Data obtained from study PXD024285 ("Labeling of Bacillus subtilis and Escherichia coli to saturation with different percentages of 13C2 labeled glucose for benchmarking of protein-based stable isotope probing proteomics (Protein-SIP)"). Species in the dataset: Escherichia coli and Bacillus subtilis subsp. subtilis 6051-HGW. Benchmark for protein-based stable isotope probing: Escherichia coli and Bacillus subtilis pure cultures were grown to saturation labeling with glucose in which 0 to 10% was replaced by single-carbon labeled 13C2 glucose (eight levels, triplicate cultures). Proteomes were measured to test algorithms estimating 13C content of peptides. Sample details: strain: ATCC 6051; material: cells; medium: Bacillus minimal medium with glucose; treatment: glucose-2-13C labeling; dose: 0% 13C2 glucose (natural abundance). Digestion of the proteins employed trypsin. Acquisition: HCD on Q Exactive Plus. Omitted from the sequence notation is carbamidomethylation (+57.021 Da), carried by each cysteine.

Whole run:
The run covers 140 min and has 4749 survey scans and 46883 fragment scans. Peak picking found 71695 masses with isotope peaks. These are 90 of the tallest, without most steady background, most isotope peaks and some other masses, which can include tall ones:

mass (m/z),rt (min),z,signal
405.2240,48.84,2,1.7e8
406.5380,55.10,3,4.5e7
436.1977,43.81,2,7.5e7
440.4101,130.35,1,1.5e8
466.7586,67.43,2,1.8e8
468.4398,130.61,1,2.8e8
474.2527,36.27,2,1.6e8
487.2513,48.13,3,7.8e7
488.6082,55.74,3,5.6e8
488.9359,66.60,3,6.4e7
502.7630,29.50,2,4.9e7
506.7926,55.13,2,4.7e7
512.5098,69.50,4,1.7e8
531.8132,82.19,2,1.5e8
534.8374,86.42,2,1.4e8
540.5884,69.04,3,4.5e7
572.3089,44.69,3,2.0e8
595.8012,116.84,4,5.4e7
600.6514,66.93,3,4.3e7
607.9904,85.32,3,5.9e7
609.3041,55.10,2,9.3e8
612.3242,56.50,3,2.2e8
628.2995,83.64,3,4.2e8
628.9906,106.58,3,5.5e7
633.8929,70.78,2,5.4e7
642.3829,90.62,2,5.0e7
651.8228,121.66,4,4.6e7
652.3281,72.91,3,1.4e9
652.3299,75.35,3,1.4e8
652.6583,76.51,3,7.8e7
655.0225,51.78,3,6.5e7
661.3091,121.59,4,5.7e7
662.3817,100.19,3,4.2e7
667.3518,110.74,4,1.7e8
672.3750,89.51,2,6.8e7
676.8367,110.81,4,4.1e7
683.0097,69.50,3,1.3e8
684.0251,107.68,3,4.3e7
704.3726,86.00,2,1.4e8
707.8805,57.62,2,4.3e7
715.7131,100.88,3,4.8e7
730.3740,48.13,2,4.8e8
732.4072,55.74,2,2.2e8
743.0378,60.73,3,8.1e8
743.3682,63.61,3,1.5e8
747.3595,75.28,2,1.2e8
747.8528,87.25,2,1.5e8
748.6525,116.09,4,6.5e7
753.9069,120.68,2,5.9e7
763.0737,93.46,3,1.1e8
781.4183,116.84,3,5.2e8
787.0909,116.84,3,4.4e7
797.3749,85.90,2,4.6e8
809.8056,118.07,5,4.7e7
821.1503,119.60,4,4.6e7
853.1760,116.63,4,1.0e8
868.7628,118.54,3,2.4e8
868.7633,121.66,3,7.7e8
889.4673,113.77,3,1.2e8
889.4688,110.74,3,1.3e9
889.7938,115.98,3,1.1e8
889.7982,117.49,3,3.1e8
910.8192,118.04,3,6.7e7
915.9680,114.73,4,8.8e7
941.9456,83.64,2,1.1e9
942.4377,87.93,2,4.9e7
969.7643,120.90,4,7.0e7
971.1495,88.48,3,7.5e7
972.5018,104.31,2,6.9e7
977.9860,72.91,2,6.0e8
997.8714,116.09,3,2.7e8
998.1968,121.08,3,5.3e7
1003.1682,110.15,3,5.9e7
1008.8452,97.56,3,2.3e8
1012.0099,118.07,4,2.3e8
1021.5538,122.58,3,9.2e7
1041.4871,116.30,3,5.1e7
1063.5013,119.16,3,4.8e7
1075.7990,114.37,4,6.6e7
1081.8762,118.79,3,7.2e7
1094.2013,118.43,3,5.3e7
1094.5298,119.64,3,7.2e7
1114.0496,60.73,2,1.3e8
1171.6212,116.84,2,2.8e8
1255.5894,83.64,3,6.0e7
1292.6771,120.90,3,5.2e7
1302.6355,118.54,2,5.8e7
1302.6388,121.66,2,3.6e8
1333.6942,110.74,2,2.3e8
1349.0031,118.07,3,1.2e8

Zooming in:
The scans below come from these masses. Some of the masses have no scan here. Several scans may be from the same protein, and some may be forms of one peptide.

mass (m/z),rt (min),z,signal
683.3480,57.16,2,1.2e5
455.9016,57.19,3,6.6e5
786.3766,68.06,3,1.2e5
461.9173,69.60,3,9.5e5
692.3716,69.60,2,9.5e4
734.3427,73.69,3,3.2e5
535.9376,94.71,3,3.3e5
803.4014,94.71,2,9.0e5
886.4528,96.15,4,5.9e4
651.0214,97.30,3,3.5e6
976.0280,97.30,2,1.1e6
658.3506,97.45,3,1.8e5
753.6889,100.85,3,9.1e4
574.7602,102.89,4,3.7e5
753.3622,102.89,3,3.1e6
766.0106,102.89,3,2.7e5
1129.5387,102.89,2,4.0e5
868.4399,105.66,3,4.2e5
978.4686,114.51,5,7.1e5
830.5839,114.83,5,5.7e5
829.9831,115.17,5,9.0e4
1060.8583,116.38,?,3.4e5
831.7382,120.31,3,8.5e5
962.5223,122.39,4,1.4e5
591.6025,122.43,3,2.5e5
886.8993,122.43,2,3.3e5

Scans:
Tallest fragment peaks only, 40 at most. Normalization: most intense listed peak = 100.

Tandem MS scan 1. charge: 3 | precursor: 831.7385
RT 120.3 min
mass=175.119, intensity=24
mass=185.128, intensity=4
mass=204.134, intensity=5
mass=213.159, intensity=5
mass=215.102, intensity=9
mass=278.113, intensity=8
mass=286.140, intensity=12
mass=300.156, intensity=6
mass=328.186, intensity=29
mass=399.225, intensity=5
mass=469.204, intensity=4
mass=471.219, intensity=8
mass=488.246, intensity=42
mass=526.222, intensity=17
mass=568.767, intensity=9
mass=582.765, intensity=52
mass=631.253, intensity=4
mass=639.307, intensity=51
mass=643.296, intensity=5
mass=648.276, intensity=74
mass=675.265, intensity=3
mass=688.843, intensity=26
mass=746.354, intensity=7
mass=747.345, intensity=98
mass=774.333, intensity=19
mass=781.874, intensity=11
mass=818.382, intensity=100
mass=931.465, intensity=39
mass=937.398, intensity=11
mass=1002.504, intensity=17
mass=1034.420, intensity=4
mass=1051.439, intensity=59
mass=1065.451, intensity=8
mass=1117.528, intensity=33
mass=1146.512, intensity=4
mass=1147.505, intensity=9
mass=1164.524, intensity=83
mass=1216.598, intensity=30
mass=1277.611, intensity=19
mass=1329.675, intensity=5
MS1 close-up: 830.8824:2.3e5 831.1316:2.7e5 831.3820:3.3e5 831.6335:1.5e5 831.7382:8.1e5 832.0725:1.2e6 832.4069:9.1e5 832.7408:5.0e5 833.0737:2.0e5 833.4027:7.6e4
ID: VPSTEEMYNIIVDALAVCPTDR (90%) or PVSTEEMYNIIVDALAVCPTDR (10%)
The peaks leave doubt about the order of one residue pair.
Protein: 5-methyltetrahydropteroyltriglutamate--homocysteine methyltransferase (metE, P80877)
Peak labels, taking the likeliest candidate: y1 (175.119), int AL (185.128), int IV (213.159), int VD (215.102), int YN (278.113), int PST (286.140), int DAL (300.156), int IVD (328.186), int IVDA (399.225), y4-NH3 (471.219), y4 (488.246), y5-NH3 (631.253), b6 (643.296), y5 (648.276), int PSTEEM (675.265), y6 (747.345), b7 (774.333), y7 (818.382), y8 (931.465), b8 (937.398), y9 (1002.504), b9-NH3 (1034.420), b9 (1051.439), y10 (1117.528), b10-H2O (1146.512), b10-NH3 (1147.505), b10 (1164.524), y11 (1216.598), b11 (1277.611), y12 (1329.675)

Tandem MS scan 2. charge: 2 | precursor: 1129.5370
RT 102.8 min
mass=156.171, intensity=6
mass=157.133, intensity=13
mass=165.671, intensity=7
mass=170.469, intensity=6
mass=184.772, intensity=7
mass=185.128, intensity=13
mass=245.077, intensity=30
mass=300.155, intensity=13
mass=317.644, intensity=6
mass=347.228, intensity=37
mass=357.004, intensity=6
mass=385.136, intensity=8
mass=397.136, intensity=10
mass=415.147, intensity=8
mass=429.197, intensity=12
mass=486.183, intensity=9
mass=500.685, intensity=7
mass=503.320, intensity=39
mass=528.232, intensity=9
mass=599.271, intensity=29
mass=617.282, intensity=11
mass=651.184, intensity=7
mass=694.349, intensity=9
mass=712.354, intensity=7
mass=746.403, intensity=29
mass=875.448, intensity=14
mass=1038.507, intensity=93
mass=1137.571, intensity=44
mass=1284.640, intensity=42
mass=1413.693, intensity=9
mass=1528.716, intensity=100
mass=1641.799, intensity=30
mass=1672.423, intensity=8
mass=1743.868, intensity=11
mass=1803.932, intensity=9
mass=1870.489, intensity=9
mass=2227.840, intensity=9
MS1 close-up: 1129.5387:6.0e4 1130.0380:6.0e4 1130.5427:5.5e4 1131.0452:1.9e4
ID: AIDESTIDEFVYENEGVSLK (99%)
Protein: Biotin carboxyl carrier protein of acetyl-CoA carboxylase (accB, P49786)
Peak labels: a2 (157.133), b2 (185.128), int DE (245.077), b3 (300.155), y3 (347.228), b4 (429.197), y5 (503.320), b6-H2O (599.271), b6 (617.282), b7-H2O (712.354), y7 (746.403), y8 (875.448), y9 (1038.507), y10 (1137.571), y11 (1284.640), y12 (1413.693), y13 (1528.716), y14 (1641.799)

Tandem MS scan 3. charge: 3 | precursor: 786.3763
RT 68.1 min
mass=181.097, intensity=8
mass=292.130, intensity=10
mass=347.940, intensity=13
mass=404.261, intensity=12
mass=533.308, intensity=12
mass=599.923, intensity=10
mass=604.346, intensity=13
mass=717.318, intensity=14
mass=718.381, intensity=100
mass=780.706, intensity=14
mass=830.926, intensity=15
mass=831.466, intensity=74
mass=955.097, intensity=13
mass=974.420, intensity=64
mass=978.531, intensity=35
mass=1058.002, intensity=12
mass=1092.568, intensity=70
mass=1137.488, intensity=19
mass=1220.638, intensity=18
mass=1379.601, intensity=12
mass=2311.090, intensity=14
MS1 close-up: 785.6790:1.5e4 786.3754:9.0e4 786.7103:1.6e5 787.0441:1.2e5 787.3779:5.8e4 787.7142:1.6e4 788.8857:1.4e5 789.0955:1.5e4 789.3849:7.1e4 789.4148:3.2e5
ID: KAEWSDEQYQNFINAETKR (99%)
Protein: 5-methyltetrahydropteroyltriglutamate--homocysteine methyltransferase (metE, P80877)
Peak labels: int QY (292.130), y3 (404.261), y4 (533.308), y5 (604.346), b6 (717.318), y6 (718.381), parent-NH3+++ (780.706), y7 (831.466), b8 (974.420), y8 (978.531), y9 (1092.568), b9 (1137.488), y10 (1220.638), b11 (1379.601)

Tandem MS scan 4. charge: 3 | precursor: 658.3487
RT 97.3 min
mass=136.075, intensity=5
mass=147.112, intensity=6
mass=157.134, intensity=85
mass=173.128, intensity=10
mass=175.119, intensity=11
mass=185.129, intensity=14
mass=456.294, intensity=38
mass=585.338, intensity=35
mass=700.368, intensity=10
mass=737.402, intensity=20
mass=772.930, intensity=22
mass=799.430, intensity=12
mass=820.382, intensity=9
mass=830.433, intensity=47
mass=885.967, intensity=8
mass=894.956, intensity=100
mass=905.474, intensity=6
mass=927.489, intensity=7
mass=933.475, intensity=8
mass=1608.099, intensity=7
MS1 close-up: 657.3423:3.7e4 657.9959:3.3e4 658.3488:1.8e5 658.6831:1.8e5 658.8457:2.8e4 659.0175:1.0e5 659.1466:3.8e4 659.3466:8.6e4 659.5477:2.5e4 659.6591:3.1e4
ID: no peptide assigned

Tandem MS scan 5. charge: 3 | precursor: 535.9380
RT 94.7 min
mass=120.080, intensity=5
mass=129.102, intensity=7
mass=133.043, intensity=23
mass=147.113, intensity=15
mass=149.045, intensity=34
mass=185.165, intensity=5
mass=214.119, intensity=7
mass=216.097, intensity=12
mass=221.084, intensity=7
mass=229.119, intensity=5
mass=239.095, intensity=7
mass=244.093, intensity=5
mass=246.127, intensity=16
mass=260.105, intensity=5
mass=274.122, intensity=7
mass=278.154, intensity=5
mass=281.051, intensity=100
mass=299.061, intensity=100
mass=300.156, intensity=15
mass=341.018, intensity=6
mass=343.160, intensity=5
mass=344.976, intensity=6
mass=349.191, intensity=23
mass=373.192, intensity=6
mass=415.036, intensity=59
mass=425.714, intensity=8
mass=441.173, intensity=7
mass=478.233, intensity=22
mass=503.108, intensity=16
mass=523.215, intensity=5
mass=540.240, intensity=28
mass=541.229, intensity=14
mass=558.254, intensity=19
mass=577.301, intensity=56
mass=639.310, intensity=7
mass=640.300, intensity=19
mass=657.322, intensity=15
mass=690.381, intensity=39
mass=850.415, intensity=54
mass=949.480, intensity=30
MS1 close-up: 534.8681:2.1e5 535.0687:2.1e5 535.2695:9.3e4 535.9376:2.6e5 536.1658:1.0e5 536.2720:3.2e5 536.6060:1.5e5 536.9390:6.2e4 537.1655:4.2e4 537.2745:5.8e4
ID: VNENTVVCIVEAMK (99%)
Protein: Biotin carboxyl carrier protein of acetyl-CoA carboxylase (accB, P49786)
Peak labels: y1-H2O (129.102), immonium C(cam) (133.043), y1 (147.113), b2 (214.119), int NT (216.097), int VE (229.119), int NE (244.093), int CI-CO (246.127), int VC (260.105), int CI (274.122), y2 (278.154), int VEA (300.156), b3 (343.160), y3 (349.191), int VCI (373.192), y7++ (425.714), y4 (478.233), b5-H2O (540.240), b5-NH3 (541.229), b5 (558.254), y5 (577.301), b6-H2O (639.310), b6-NH3 (640.300), b6 (657.322), y6 (690.381), y7 (850.415), y8 (949.480)

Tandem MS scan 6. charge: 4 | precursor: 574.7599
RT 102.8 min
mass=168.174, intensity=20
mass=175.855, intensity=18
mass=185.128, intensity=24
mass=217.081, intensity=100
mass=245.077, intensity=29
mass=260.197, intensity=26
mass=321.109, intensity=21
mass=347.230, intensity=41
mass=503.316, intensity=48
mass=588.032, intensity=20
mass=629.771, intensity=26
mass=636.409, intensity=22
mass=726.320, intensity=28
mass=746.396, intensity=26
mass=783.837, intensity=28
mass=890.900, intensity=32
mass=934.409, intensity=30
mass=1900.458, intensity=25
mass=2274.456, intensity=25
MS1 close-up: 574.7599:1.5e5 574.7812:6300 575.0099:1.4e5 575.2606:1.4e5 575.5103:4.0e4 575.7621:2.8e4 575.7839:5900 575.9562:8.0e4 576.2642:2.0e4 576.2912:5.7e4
ID: AIDESTIDEFVYENEGVSLK and a calcium ion in place of two protons (+37.947 Da), position not fixed by the fragments (40%) or other (60%)
Protein: Biotin carboxyl carrier protein of acetyl-CoA carboxylase (accB, P49786), if the peptide is right
Peak labels: b2 (185.128), int ES (217.081), int DE (245.077), y2 (260.197), y3 (347.230), y5 (503.316), y12++ (726.320), y7 (746.396), y13++ (783.837), y15++ (890.900), y16++ (934.409)

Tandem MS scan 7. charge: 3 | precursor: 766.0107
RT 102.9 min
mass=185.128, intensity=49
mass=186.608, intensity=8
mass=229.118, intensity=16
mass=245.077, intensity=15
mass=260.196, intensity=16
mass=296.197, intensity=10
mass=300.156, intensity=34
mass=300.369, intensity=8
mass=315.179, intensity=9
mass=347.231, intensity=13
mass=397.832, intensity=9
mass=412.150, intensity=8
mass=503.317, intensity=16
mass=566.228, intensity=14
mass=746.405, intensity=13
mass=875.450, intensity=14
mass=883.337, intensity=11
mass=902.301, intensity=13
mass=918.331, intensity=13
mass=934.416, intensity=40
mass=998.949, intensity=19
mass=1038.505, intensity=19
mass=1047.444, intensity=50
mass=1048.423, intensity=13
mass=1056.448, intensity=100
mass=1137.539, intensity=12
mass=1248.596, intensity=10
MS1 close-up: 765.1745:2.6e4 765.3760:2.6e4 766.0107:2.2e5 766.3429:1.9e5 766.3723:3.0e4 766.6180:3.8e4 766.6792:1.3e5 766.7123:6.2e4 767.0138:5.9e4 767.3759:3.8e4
Relative to scan 2, this peptide measures about 37.95 Da heavier. Recurring here: scan 2's b2, b3, y3, y5, y7, y8 and y9.
ID: AIDESTIDEFVYENEGVSLK with a calcium ion in place of two protons (+37.947 Da) (unlocalised) (90%)
Protein: Biotin carboxyl carrier protein of acetyl-CoA carboxylase (accB, P49786)
Peak labels: b2 (185.128), int ID (229.118), int DE (245.077), y2 (260.196), b3 (300.156), y3 (347.231), y5 (503.317), y7 (746.405), y8 (875.450), b8 (883.337), y16++ (934.416), y17++ (998.949), y9 (1038.505), y18-H2O++ (1047.444), y18++ (1056.448)

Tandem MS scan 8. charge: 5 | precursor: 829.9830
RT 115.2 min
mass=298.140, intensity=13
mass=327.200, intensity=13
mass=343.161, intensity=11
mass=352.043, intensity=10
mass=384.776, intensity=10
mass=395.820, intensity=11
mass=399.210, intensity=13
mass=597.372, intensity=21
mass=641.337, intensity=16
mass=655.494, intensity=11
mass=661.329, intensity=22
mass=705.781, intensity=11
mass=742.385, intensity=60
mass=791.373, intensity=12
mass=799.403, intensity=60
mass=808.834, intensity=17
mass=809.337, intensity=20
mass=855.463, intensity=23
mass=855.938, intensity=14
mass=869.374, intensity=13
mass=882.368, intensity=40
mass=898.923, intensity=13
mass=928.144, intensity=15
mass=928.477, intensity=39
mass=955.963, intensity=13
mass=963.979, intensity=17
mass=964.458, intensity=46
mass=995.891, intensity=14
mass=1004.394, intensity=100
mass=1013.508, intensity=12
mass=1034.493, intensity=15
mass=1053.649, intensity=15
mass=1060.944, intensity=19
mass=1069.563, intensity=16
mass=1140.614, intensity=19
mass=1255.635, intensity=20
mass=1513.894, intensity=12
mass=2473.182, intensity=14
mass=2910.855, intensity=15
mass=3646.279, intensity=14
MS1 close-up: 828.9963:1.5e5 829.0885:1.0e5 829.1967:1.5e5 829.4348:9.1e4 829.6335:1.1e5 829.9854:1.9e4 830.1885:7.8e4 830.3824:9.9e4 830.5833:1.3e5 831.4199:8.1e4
ID: NETQIHTHMCYSNFEDIVDTINDLDADVITIEHSR (90%)
Protein: 5-methyltetrahydropteroyltriglutamate--homocysteine methyltransferase (metE, P80877)
Peak labels: int IND (343.161), y3 (399.210), y5 (641.337), y6 (742.385), b13++ (808.834), b13++ isotope (809.337), y7 (855.463), y15++ (855.938), b14++ (882.368), y17++ (963.979), b16-NH3++ (995.891), b16++ (1004.394), y18++ (1013.508), b17++ (1060.944), y9 (1069.563), y11 (1255.635)

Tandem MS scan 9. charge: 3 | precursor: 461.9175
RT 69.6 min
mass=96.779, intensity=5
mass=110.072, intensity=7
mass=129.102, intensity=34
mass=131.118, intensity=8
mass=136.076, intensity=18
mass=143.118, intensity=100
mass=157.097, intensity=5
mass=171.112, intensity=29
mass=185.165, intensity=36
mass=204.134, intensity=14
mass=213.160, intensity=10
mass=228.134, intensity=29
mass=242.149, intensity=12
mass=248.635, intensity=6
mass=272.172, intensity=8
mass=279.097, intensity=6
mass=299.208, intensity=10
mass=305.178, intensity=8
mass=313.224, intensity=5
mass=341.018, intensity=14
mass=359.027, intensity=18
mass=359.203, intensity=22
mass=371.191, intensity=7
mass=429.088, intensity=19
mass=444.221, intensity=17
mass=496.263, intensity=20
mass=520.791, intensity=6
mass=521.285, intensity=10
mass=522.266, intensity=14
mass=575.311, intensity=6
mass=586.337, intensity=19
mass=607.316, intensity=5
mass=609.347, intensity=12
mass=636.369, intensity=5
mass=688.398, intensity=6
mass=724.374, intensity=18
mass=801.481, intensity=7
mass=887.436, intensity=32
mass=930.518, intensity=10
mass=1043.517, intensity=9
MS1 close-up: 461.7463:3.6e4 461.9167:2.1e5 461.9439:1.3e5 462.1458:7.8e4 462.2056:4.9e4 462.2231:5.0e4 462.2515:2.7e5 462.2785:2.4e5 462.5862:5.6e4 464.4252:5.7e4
ID: GLGLGVYDIHSPR (99%)
Protein: 5-methyltetrahydropteroyltriglutamate--homocysteine methyltransferase (metE, P80877)
Peak labels: immonium H (110.072), int GV-CO (129.102), immonium Y (136.076), a2 (143.118), int GV (157.097), b2 (171.112), b3 (228.134), y4++ (248.635), y2 (272.172), int YD (279.097), y5++ (305.178), y3 (359.203), y7++ (444.221), y4 (496.263), y9++ (522.266), y11++ (607.316), y5 (609.347), y6 (724.374), y7 (887.436), y9 (1043.517)

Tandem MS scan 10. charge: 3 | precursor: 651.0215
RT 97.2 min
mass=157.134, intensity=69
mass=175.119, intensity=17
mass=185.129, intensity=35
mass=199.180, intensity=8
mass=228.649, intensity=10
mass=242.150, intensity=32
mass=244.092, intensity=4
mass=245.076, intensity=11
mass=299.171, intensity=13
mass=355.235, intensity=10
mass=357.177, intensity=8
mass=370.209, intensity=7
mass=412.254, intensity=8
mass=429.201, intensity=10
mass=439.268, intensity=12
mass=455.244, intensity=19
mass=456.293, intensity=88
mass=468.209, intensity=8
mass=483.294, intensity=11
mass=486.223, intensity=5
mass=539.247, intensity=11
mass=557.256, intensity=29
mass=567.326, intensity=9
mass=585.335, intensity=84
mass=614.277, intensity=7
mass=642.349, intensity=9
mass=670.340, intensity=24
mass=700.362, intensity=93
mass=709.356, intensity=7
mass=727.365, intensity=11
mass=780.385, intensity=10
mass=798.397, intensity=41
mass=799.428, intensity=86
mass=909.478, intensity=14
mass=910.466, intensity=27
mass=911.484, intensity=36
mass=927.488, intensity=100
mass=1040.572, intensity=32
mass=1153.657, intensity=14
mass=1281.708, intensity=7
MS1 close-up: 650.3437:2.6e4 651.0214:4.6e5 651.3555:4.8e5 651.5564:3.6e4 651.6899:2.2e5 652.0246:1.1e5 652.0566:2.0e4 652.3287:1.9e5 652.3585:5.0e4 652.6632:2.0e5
ID: ALEDAGIQIIQVDEPALR (98%)
Protein: 5-methyltetrahydropteroyltriglutamate--homocysteine methyltransferase (metE, P80877)
Peak labels: a2 (157.134), y1 (175.119), b2 (185.129), y4++ (228.649), int IQ (242.150), int DAG (244.092), int ED (245.076), int GIQ (299.171), int IQI (355.235), int DAGI (357.177), int AGIQ (370.209), int GIQI (412.254), b4 (429.201), y4-NH3 (439.268), y8-H2O++ (455.244), y4 (456.293), int QIIQ (483.294), b6-H2O (539.247), b6 (557.256), y5-H2O (567.326), y5 (585.335), a7 (642.349), b7 (670.340), y6 (700.362), b8-H2O (780.385), b8 (798.397), y7 (799.428), y8-H2O (909.478), y8-NH3 (910.466), b9 (911.484), y8 (927.488), y9 (1040.572), y10 (1153.657), y11 (1281.708)

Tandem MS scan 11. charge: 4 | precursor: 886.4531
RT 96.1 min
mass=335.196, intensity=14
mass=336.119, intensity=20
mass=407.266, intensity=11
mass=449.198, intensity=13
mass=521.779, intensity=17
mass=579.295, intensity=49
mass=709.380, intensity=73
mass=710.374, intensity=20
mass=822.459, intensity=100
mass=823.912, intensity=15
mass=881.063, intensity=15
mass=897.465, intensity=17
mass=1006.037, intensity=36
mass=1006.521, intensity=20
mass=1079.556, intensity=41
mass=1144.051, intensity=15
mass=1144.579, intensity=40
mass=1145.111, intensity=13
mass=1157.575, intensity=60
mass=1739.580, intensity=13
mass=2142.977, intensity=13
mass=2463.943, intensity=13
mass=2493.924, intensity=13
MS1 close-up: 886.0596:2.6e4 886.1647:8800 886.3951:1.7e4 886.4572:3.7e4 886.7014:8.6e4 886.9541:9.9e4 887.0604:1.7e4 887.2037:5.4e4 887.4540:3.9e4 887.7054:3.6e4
ID: CVRPPVIYGDVEFIEPMTVKDTVYAQSLTSK (90%)
Protein: 5-methyltetrahydropteroyltriglutamate--homocysteine methyltransferase (metE, P80877)
Peak labels: y3 (335.196), int YGD (336.119), int PPVI (407.266), b9++ (521.779), b10++ (579.295), b6 (709.380), b7 (822.459), y8 (897.465), y18++ (1006.037), y19++ (1079.556), b10 (1157.575)

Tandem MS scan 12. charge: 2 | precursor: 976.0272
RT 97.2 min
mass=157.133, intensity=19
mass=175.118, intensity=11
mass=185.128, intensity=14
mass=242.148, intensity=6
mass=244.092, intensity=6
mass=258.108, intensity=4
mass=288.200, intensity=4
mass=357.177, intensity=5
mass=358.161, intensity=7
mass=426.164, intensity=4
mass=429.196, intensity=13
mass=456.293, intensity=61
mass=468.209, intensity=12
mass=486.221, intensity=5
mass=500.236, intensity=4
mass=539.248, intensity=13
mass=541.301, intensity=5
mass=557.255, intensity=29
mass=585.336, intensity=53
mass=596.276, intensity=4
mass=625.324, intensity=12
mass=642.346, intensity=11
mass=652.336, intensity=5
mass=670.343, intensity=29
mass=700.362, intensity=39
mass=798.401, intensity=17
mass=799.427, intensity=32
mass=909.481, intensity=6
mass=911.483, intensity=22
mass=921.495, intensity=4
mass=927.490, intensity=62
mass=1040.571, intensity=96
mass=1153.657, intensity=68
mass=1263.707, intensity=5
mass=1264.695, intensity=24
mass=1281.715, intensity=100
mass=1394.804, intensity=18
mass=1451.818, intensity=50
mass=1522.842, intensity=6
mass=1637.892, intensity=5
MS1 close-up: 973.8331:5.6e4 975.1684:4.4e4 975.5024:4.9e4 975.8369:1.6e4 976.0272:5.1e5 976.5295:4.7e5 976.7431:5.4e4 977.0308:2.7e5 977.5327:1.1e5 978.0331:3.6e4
Same neutral mass as scan 10, in a different charge state and at about the same time. The peaks in common include that scan's y4, y5, y6, y7, y8, y9, y10 and y11.
ID: ALEDAGIQIIQVDEPALR (99%)
Protein: 5-methyltetrahydropteroyltriglutamate--homocysteine methyltransferase (metE, P80877)
Peak labels: a2 (157.133), y1 (175.118), b2 (185.128), int IQ (242.148), int DAG (244.092), y2 (288.200), int DAGI (357.177), int LED (358.161), b4 (429.196), y4 (456.293), b5 (500.236), b6-H2O (539.248), b6 (557.255), y5 (585.336), a7 (642.346), b7-H2O (652.336), b7 (670.343), y6 (700.362), b8 (798.401), y7 (799.427), y8-H2O (909.481), b9 (911.483), y8 (927.490), y9 (1040.571), y10 (1153.657), y11-H2O (1263.707), y11-NH3 (1264.695), y11 (1281.715), y12 (1394.804), y13 (1451.818), y14 (1522.842), y15 (1637.892)

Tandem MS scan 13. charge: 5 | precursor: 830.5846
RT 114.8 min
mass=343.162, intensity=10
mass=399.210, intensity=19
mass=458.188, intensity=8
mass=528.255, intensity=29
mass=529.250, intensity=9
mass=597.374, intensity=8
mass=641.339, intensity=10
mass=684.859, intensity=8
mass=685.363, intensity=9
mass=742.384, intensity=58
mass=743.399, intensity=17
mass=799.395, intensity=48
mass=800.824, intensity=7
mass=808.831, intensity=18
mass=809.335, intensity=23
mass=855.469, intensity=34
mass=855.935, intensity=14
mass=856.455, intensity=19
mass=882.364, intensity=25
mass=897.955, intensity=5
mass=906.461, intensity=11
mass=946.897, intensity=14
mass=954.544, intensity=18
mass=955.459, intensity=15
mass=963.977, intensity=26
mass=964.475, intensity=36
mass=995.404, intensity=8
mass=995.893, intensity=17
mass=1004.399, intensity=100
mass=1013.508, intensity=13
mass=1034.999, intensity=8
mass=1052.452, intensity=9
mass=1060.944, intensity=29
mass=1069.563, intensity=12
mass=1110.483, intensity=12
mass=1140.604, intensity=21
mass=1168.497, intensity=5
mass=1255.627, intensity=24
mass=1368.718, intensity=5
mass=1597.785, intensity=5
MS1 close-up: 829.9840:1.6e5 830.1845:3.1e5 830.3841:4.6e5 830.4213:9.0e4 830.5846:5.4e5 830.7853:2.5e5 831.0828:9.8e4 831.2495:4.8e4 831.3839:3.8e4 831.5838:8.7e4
ID: NETQIHTHMCYSNFEDIVDTINDLDADVITIEHSR at M+3 (99%)
Protein: 5-methyltetrahydropteroyltriglutamate--homocysteine methyltransferase (metE, P80877)
Peak labels: int IND (343.162), y3 (399.210), int NDLD (458.188), y4 (528.255), y5 (641.339), y12++ (684.859), y12++ isotope (685.363), y6 (742.384), y14++ (799.395), b13++ (808.831), b13++ isotope (809.335), y7 (855.469), y15++ (855.935), b14++ (882.364), y16-NH3++ (897.955), y16++ (906.461), b15++ (946.897), y8 (954.544), y17-NH3++ (955.459), y17++ (963.977), y17++ isotope (964.475), b16-H2O++ (995.404), b16-NH3++ (995.893), b16++ (1004.399), y18++ (1013.508), b17++ (1060.944), y9 (1069.563), b18++ (1110.483), y10 (1140.604), y11 (1255.627), y12 (1368.718), y14 (1597.785)

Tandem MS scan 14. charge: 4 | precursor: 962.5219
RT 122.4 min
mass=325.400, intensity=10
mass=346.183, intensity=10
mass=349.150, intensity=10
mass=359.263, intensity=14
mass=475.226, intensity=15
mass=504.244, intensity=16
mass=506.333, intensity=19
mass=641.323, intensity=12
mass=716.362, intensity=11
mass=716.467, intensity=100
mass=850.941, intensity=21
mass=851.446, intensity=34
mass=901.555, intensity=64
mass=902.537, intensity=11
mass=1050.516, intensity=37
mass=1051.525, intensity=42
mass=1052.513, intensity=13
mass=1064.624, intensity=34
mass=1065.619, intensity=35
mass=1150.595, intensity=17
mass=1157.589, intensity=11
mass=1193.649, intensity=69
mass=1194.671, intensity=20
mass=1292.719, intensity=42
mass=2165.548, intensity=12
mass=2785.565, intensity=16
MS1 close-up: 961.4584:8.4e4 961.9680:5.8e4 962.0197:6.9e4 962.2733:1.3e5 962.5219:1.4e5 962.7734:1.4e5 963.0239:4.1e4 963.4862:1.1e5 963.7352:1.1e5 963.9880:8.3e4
ID: LFNEIEAEVKGEIVEVLVENGQLVEYGQPLFLVK at M+2 (80%) or LFNEIEAEVKGEIVEVLVEN(+0.98)GQLVEYGQPLFLVK at M+1 (10%)
The 1 Da shift has two readings: isotope or deamidation.
Protein: Biotin carboxyl carrier protein of acetyl-CoA carboxylase (accB, P49786)
Peak labels, taking the likeliest candidate: int YGQ (349.150), y3 (359.263), b4 (504.244), y4 (506.333), y6 (716.467), b15++ (850.941), b15++ isotope (851.446), y8 (901.555), y9 (1064.624), y9 isotope (1065.619), y10 (1193.649), y11 (1292.719)

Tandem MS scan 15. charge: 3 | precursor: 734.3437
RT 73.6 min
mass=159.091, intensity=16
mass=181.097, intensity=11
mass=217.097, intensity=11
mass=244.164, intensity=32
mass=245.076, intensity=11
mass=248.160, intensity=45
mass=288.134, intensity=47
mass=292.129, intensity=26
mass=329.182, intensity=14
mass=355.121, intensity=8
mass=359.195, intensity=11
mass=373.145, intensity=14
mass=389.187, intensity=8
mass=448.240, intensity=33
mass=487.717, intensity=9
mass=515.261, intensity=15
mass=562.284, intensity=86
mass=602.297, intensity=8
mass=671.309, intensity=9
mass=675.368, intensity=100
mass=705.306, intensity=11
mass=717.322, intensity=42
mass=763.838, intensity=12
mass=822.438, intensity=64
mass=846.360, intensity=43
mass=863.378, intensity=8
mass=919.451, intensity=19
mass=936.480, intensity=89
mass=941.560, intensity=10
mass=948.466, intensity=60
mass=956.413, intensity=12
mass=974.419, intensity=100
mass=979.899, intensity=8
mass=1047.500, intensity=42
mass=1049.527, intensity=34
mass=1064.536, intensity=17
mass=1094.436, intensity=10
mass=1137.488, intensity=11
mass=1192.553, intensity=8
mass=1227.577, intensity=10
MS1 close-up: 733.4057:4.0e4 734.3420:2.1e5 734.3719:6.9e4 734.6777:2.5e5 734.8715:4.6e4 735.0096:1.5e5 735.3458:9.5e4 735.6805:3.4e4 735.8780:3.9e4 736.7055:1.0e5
Against scan 3, the neutral mass is about 156.10 Da lighter. The peaks in common include that scan's b6, b8 and b9. Moved by the same mass: that scan's y3 to 248.160 (y2 here), y5 to 448.240 (y4 here), y6 to 562.284 (y5 here), y7 to 675.368 (y6 here), y8 to 822.438 (y7 here).
ID: KAEWSDEQYQNFINAETK (99%)
Protein: 5-methyltetrahydropteroyltriglutamate--homocysteine methyltransferase (metE, P80877)
Peak labels: immonium W (159.091), int DE (245.076), y2 (248.160), int QY (292.129), b3 (329.182), y3-H2O (359.195), y4 (448.240), b8++ (487.717), b4 (515.261), y5 (562.284), b5 (602.297), y6 (675.368), b6 (717.322), b12++ (763.838), y7 (822.438), b7 (846.360), y8-NH3 (919.451), y8 (936.480), b8-H2O (956.413), b8 (974.419), y9-NH3 (1047.500), y9 (1064.536), b9 (1137.488)

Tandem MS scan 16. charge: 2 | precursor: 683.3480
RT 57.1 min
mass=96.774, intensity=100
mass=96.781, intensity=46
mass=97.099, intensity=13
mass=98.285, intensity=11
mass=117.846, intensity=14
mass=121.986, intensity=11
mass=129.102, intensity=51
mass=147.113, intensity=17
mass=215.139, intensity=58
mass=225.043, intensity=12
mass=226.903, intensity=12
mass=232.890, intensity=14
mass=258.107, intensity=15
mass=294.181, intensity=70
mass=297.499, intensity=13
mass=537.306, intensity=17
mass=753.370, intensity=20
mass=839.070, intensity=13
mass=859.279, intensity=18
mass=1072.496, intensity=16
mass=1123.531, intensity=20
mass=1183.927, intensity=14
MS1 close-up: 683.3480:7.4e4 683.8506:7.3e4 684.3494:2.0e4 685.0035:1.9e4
ID: ELEQLTDKDFK (90%)
Protein: 5-methyltetrahydropteroyltriglutamate--homocysteine methyltransferase (metE, P80877)
Peak labels: y1-H2O (129.102), y1 (147.113), a2 (215.139), y2 (294.181), y4 (537.306), y6 (753.370), b9 (1072.496)

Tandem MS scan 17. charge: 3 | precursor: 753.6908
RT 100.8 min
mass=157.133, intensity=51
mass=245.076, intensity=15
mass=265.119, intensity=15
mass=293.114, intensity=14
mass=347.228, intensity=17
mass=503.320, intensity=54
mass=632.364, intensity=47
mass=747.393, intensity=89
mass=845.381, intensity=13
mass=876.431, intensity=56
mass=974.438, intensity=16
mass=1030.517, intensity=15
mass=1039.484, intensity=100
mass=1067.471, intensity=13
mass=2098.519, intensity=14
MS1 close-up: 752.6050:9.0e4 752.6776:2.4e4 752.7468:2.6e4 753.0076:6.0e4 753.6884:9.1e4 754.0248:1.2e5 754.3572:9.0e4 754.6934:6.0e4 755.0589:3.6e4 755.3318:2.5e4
Compared with scan 2, this peptide measures about 0.99 Da heavier. The peaks in common include scan 2's y3 and y5. Shifted by that mass: that scan's y7 to 747.393, y8 to 876.431, y9 to 1039.484.
ID: AIDESTIDEFVYEN(+0.98)EGVSLK (90%)
Protein: Biotin carboxyl carrier protein of acetyl-CoA carboxylase (accB, P49786)
Peak labels: a2 (157.133), int DE (245.076), int YE-CO (265.119), int YE (293.114), y3 (347.228), y5 (503.320), y6 (632.364), y7 (747.393), b8 (845.381), y8 (876.431), b9 (974.438), y9 (1039.484)

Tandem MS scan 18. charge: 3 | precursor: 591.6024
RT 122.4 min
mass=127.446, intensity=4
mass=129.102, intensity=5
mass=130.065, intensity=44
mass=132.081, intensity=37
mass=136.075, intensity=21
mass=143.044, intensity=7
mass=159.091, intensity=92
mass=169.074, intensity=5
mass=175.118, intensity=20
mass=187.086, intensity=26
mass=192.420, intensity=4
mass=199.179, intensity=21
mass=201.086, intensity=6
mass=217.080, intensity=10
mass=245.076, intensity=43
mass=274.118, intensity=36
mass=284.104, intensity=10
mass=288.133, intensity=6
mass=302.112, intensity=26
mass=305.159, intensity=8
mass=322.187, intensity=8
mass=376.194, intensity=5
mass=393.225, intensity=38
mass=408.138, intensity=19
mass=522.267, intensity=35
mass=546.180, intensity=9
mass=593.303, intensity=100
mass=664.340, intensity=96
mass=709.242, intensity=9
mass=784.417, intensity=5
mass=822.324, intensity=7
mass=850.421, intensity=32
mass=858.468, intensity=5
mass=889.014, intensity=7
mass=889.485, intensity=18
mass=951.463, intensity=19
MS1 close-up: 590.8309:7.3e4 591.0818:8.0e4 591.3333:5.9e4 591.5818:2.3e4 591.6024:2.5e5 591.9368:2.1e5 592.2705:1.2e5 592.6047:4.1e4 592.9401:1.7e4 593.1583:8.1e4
ID: DWDEYLTWAAEAFR (99%)
Protein: 5-methyltetrahydropteroyltriglutamate--homocysteine methyltransferase (metE, P80877)
Peak labels: immonium Y (136.075), immonium W (159.091), y1 (175.118), int AE (201.086), int DE-CO (217.080), int DE (245.076), a2 (274.118), b2-H2O (284.104), int TW (288.133), b2 (302.112), y2-NH3 (305.159), y2 (322.187), y3-NH3 (376.194), y3 (393.225), int DEY (408.138), y4 (522.267), b4 (546.180), y5 (593.303), y6 (664.340), b5 (709.242), b6 (822.324), y7 (850.421), y8 (951.463)

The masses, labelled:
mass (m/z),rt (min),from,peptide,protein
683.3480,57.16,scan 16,ELEQLTDKDFK,metE
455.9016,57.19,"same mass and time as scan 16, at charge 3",ELEQLTDKDFK,metE
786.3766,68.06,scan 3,KAEWSDEQYQNFINAETKR,metE
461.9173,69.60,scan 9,GLGLGVYDIHSPR,metE
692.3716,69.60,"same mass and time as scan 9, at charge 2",GLGLGVYDIHSPR,metE
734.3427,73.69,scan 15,KAEWSDEQYQNFINAETK,metE
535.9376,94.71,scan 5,VNENTVVCIVEAMK,accB
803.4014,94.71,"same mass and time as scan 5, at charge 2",VNENTVVCIVEAMK,accB
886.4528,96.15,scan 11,CVRPPVIYGDVEFIEPMTVKDTVYAQSLTSK,metE
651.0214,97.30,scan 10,ALEDAGIQIIQVDEPALR,metE
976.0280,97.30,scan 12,ALEDAGIQIIQVDEPALR,metE
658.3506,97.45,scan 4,unknown,-
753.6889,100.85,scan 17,AIDESTIDEFVYEN(+0.98)EGVSLK,accB
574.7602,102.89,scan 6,"AIDESTIDEFVYENEGVSLK, carrying a calcium ion in place of two protons (+37.947 Da) at an undetermined site (only a guess)","accB, if the peptide is right"
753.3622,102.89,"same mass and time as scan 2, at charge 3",AIDESTIDEFVYENEGVSLK,accB
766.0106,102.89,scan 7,AIDESTIDEFVYENEGVSLK with a calcium ion in place of two protons (+37.947 Da); the site is not settled,accB
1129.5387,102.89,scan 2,AIDESTIDEFVYENEGVSLK,accB
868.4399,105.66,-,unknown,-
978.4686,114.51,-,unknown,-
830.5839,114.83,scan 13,NETQIHTHMCYSNFEDIVDTINDLDADVITIEHSR at M+3,metE
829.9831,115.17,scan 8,NETQIHTHMCYSNFEDIVDTINDLDADVITIEHSR,metE
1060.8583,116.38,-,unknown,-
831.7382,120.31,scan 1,VPSTEEMYNIIVDALAVCPTDR,metE
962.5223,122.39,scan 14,LFNEIEAEVKGEIVEVLVENGQLVEYGQPLFLVK at M+2 (uncertain),accB
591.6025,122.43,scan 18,DWDEYLTWAAEAFR,metE
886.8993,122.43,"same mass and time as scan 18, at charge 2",DWDEYLTWAAEAFR,metE

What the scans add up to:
- Scans 1, 3, 8, 9, 10, 11, 12, 13, 15, 16 and 18: 9 peptides of 5-methyltetrahydropteroyltriglutamate--homocysteine methyltransferase (metE, P80877). These scans cover residues 399-409, 453-471, 520-550, 591-608, 617-630, 638-672 and 689-723 of its 762 residues.
- Scans 2, 5, 7, 14 and 17: 3 peptides of Biotin carboxyl carrier protein of acetyl-CoA carboxylase (accB, P49786). These scans cover residues 13-32 and 110-157 of its 159 residues. Scan 6 may belong here too.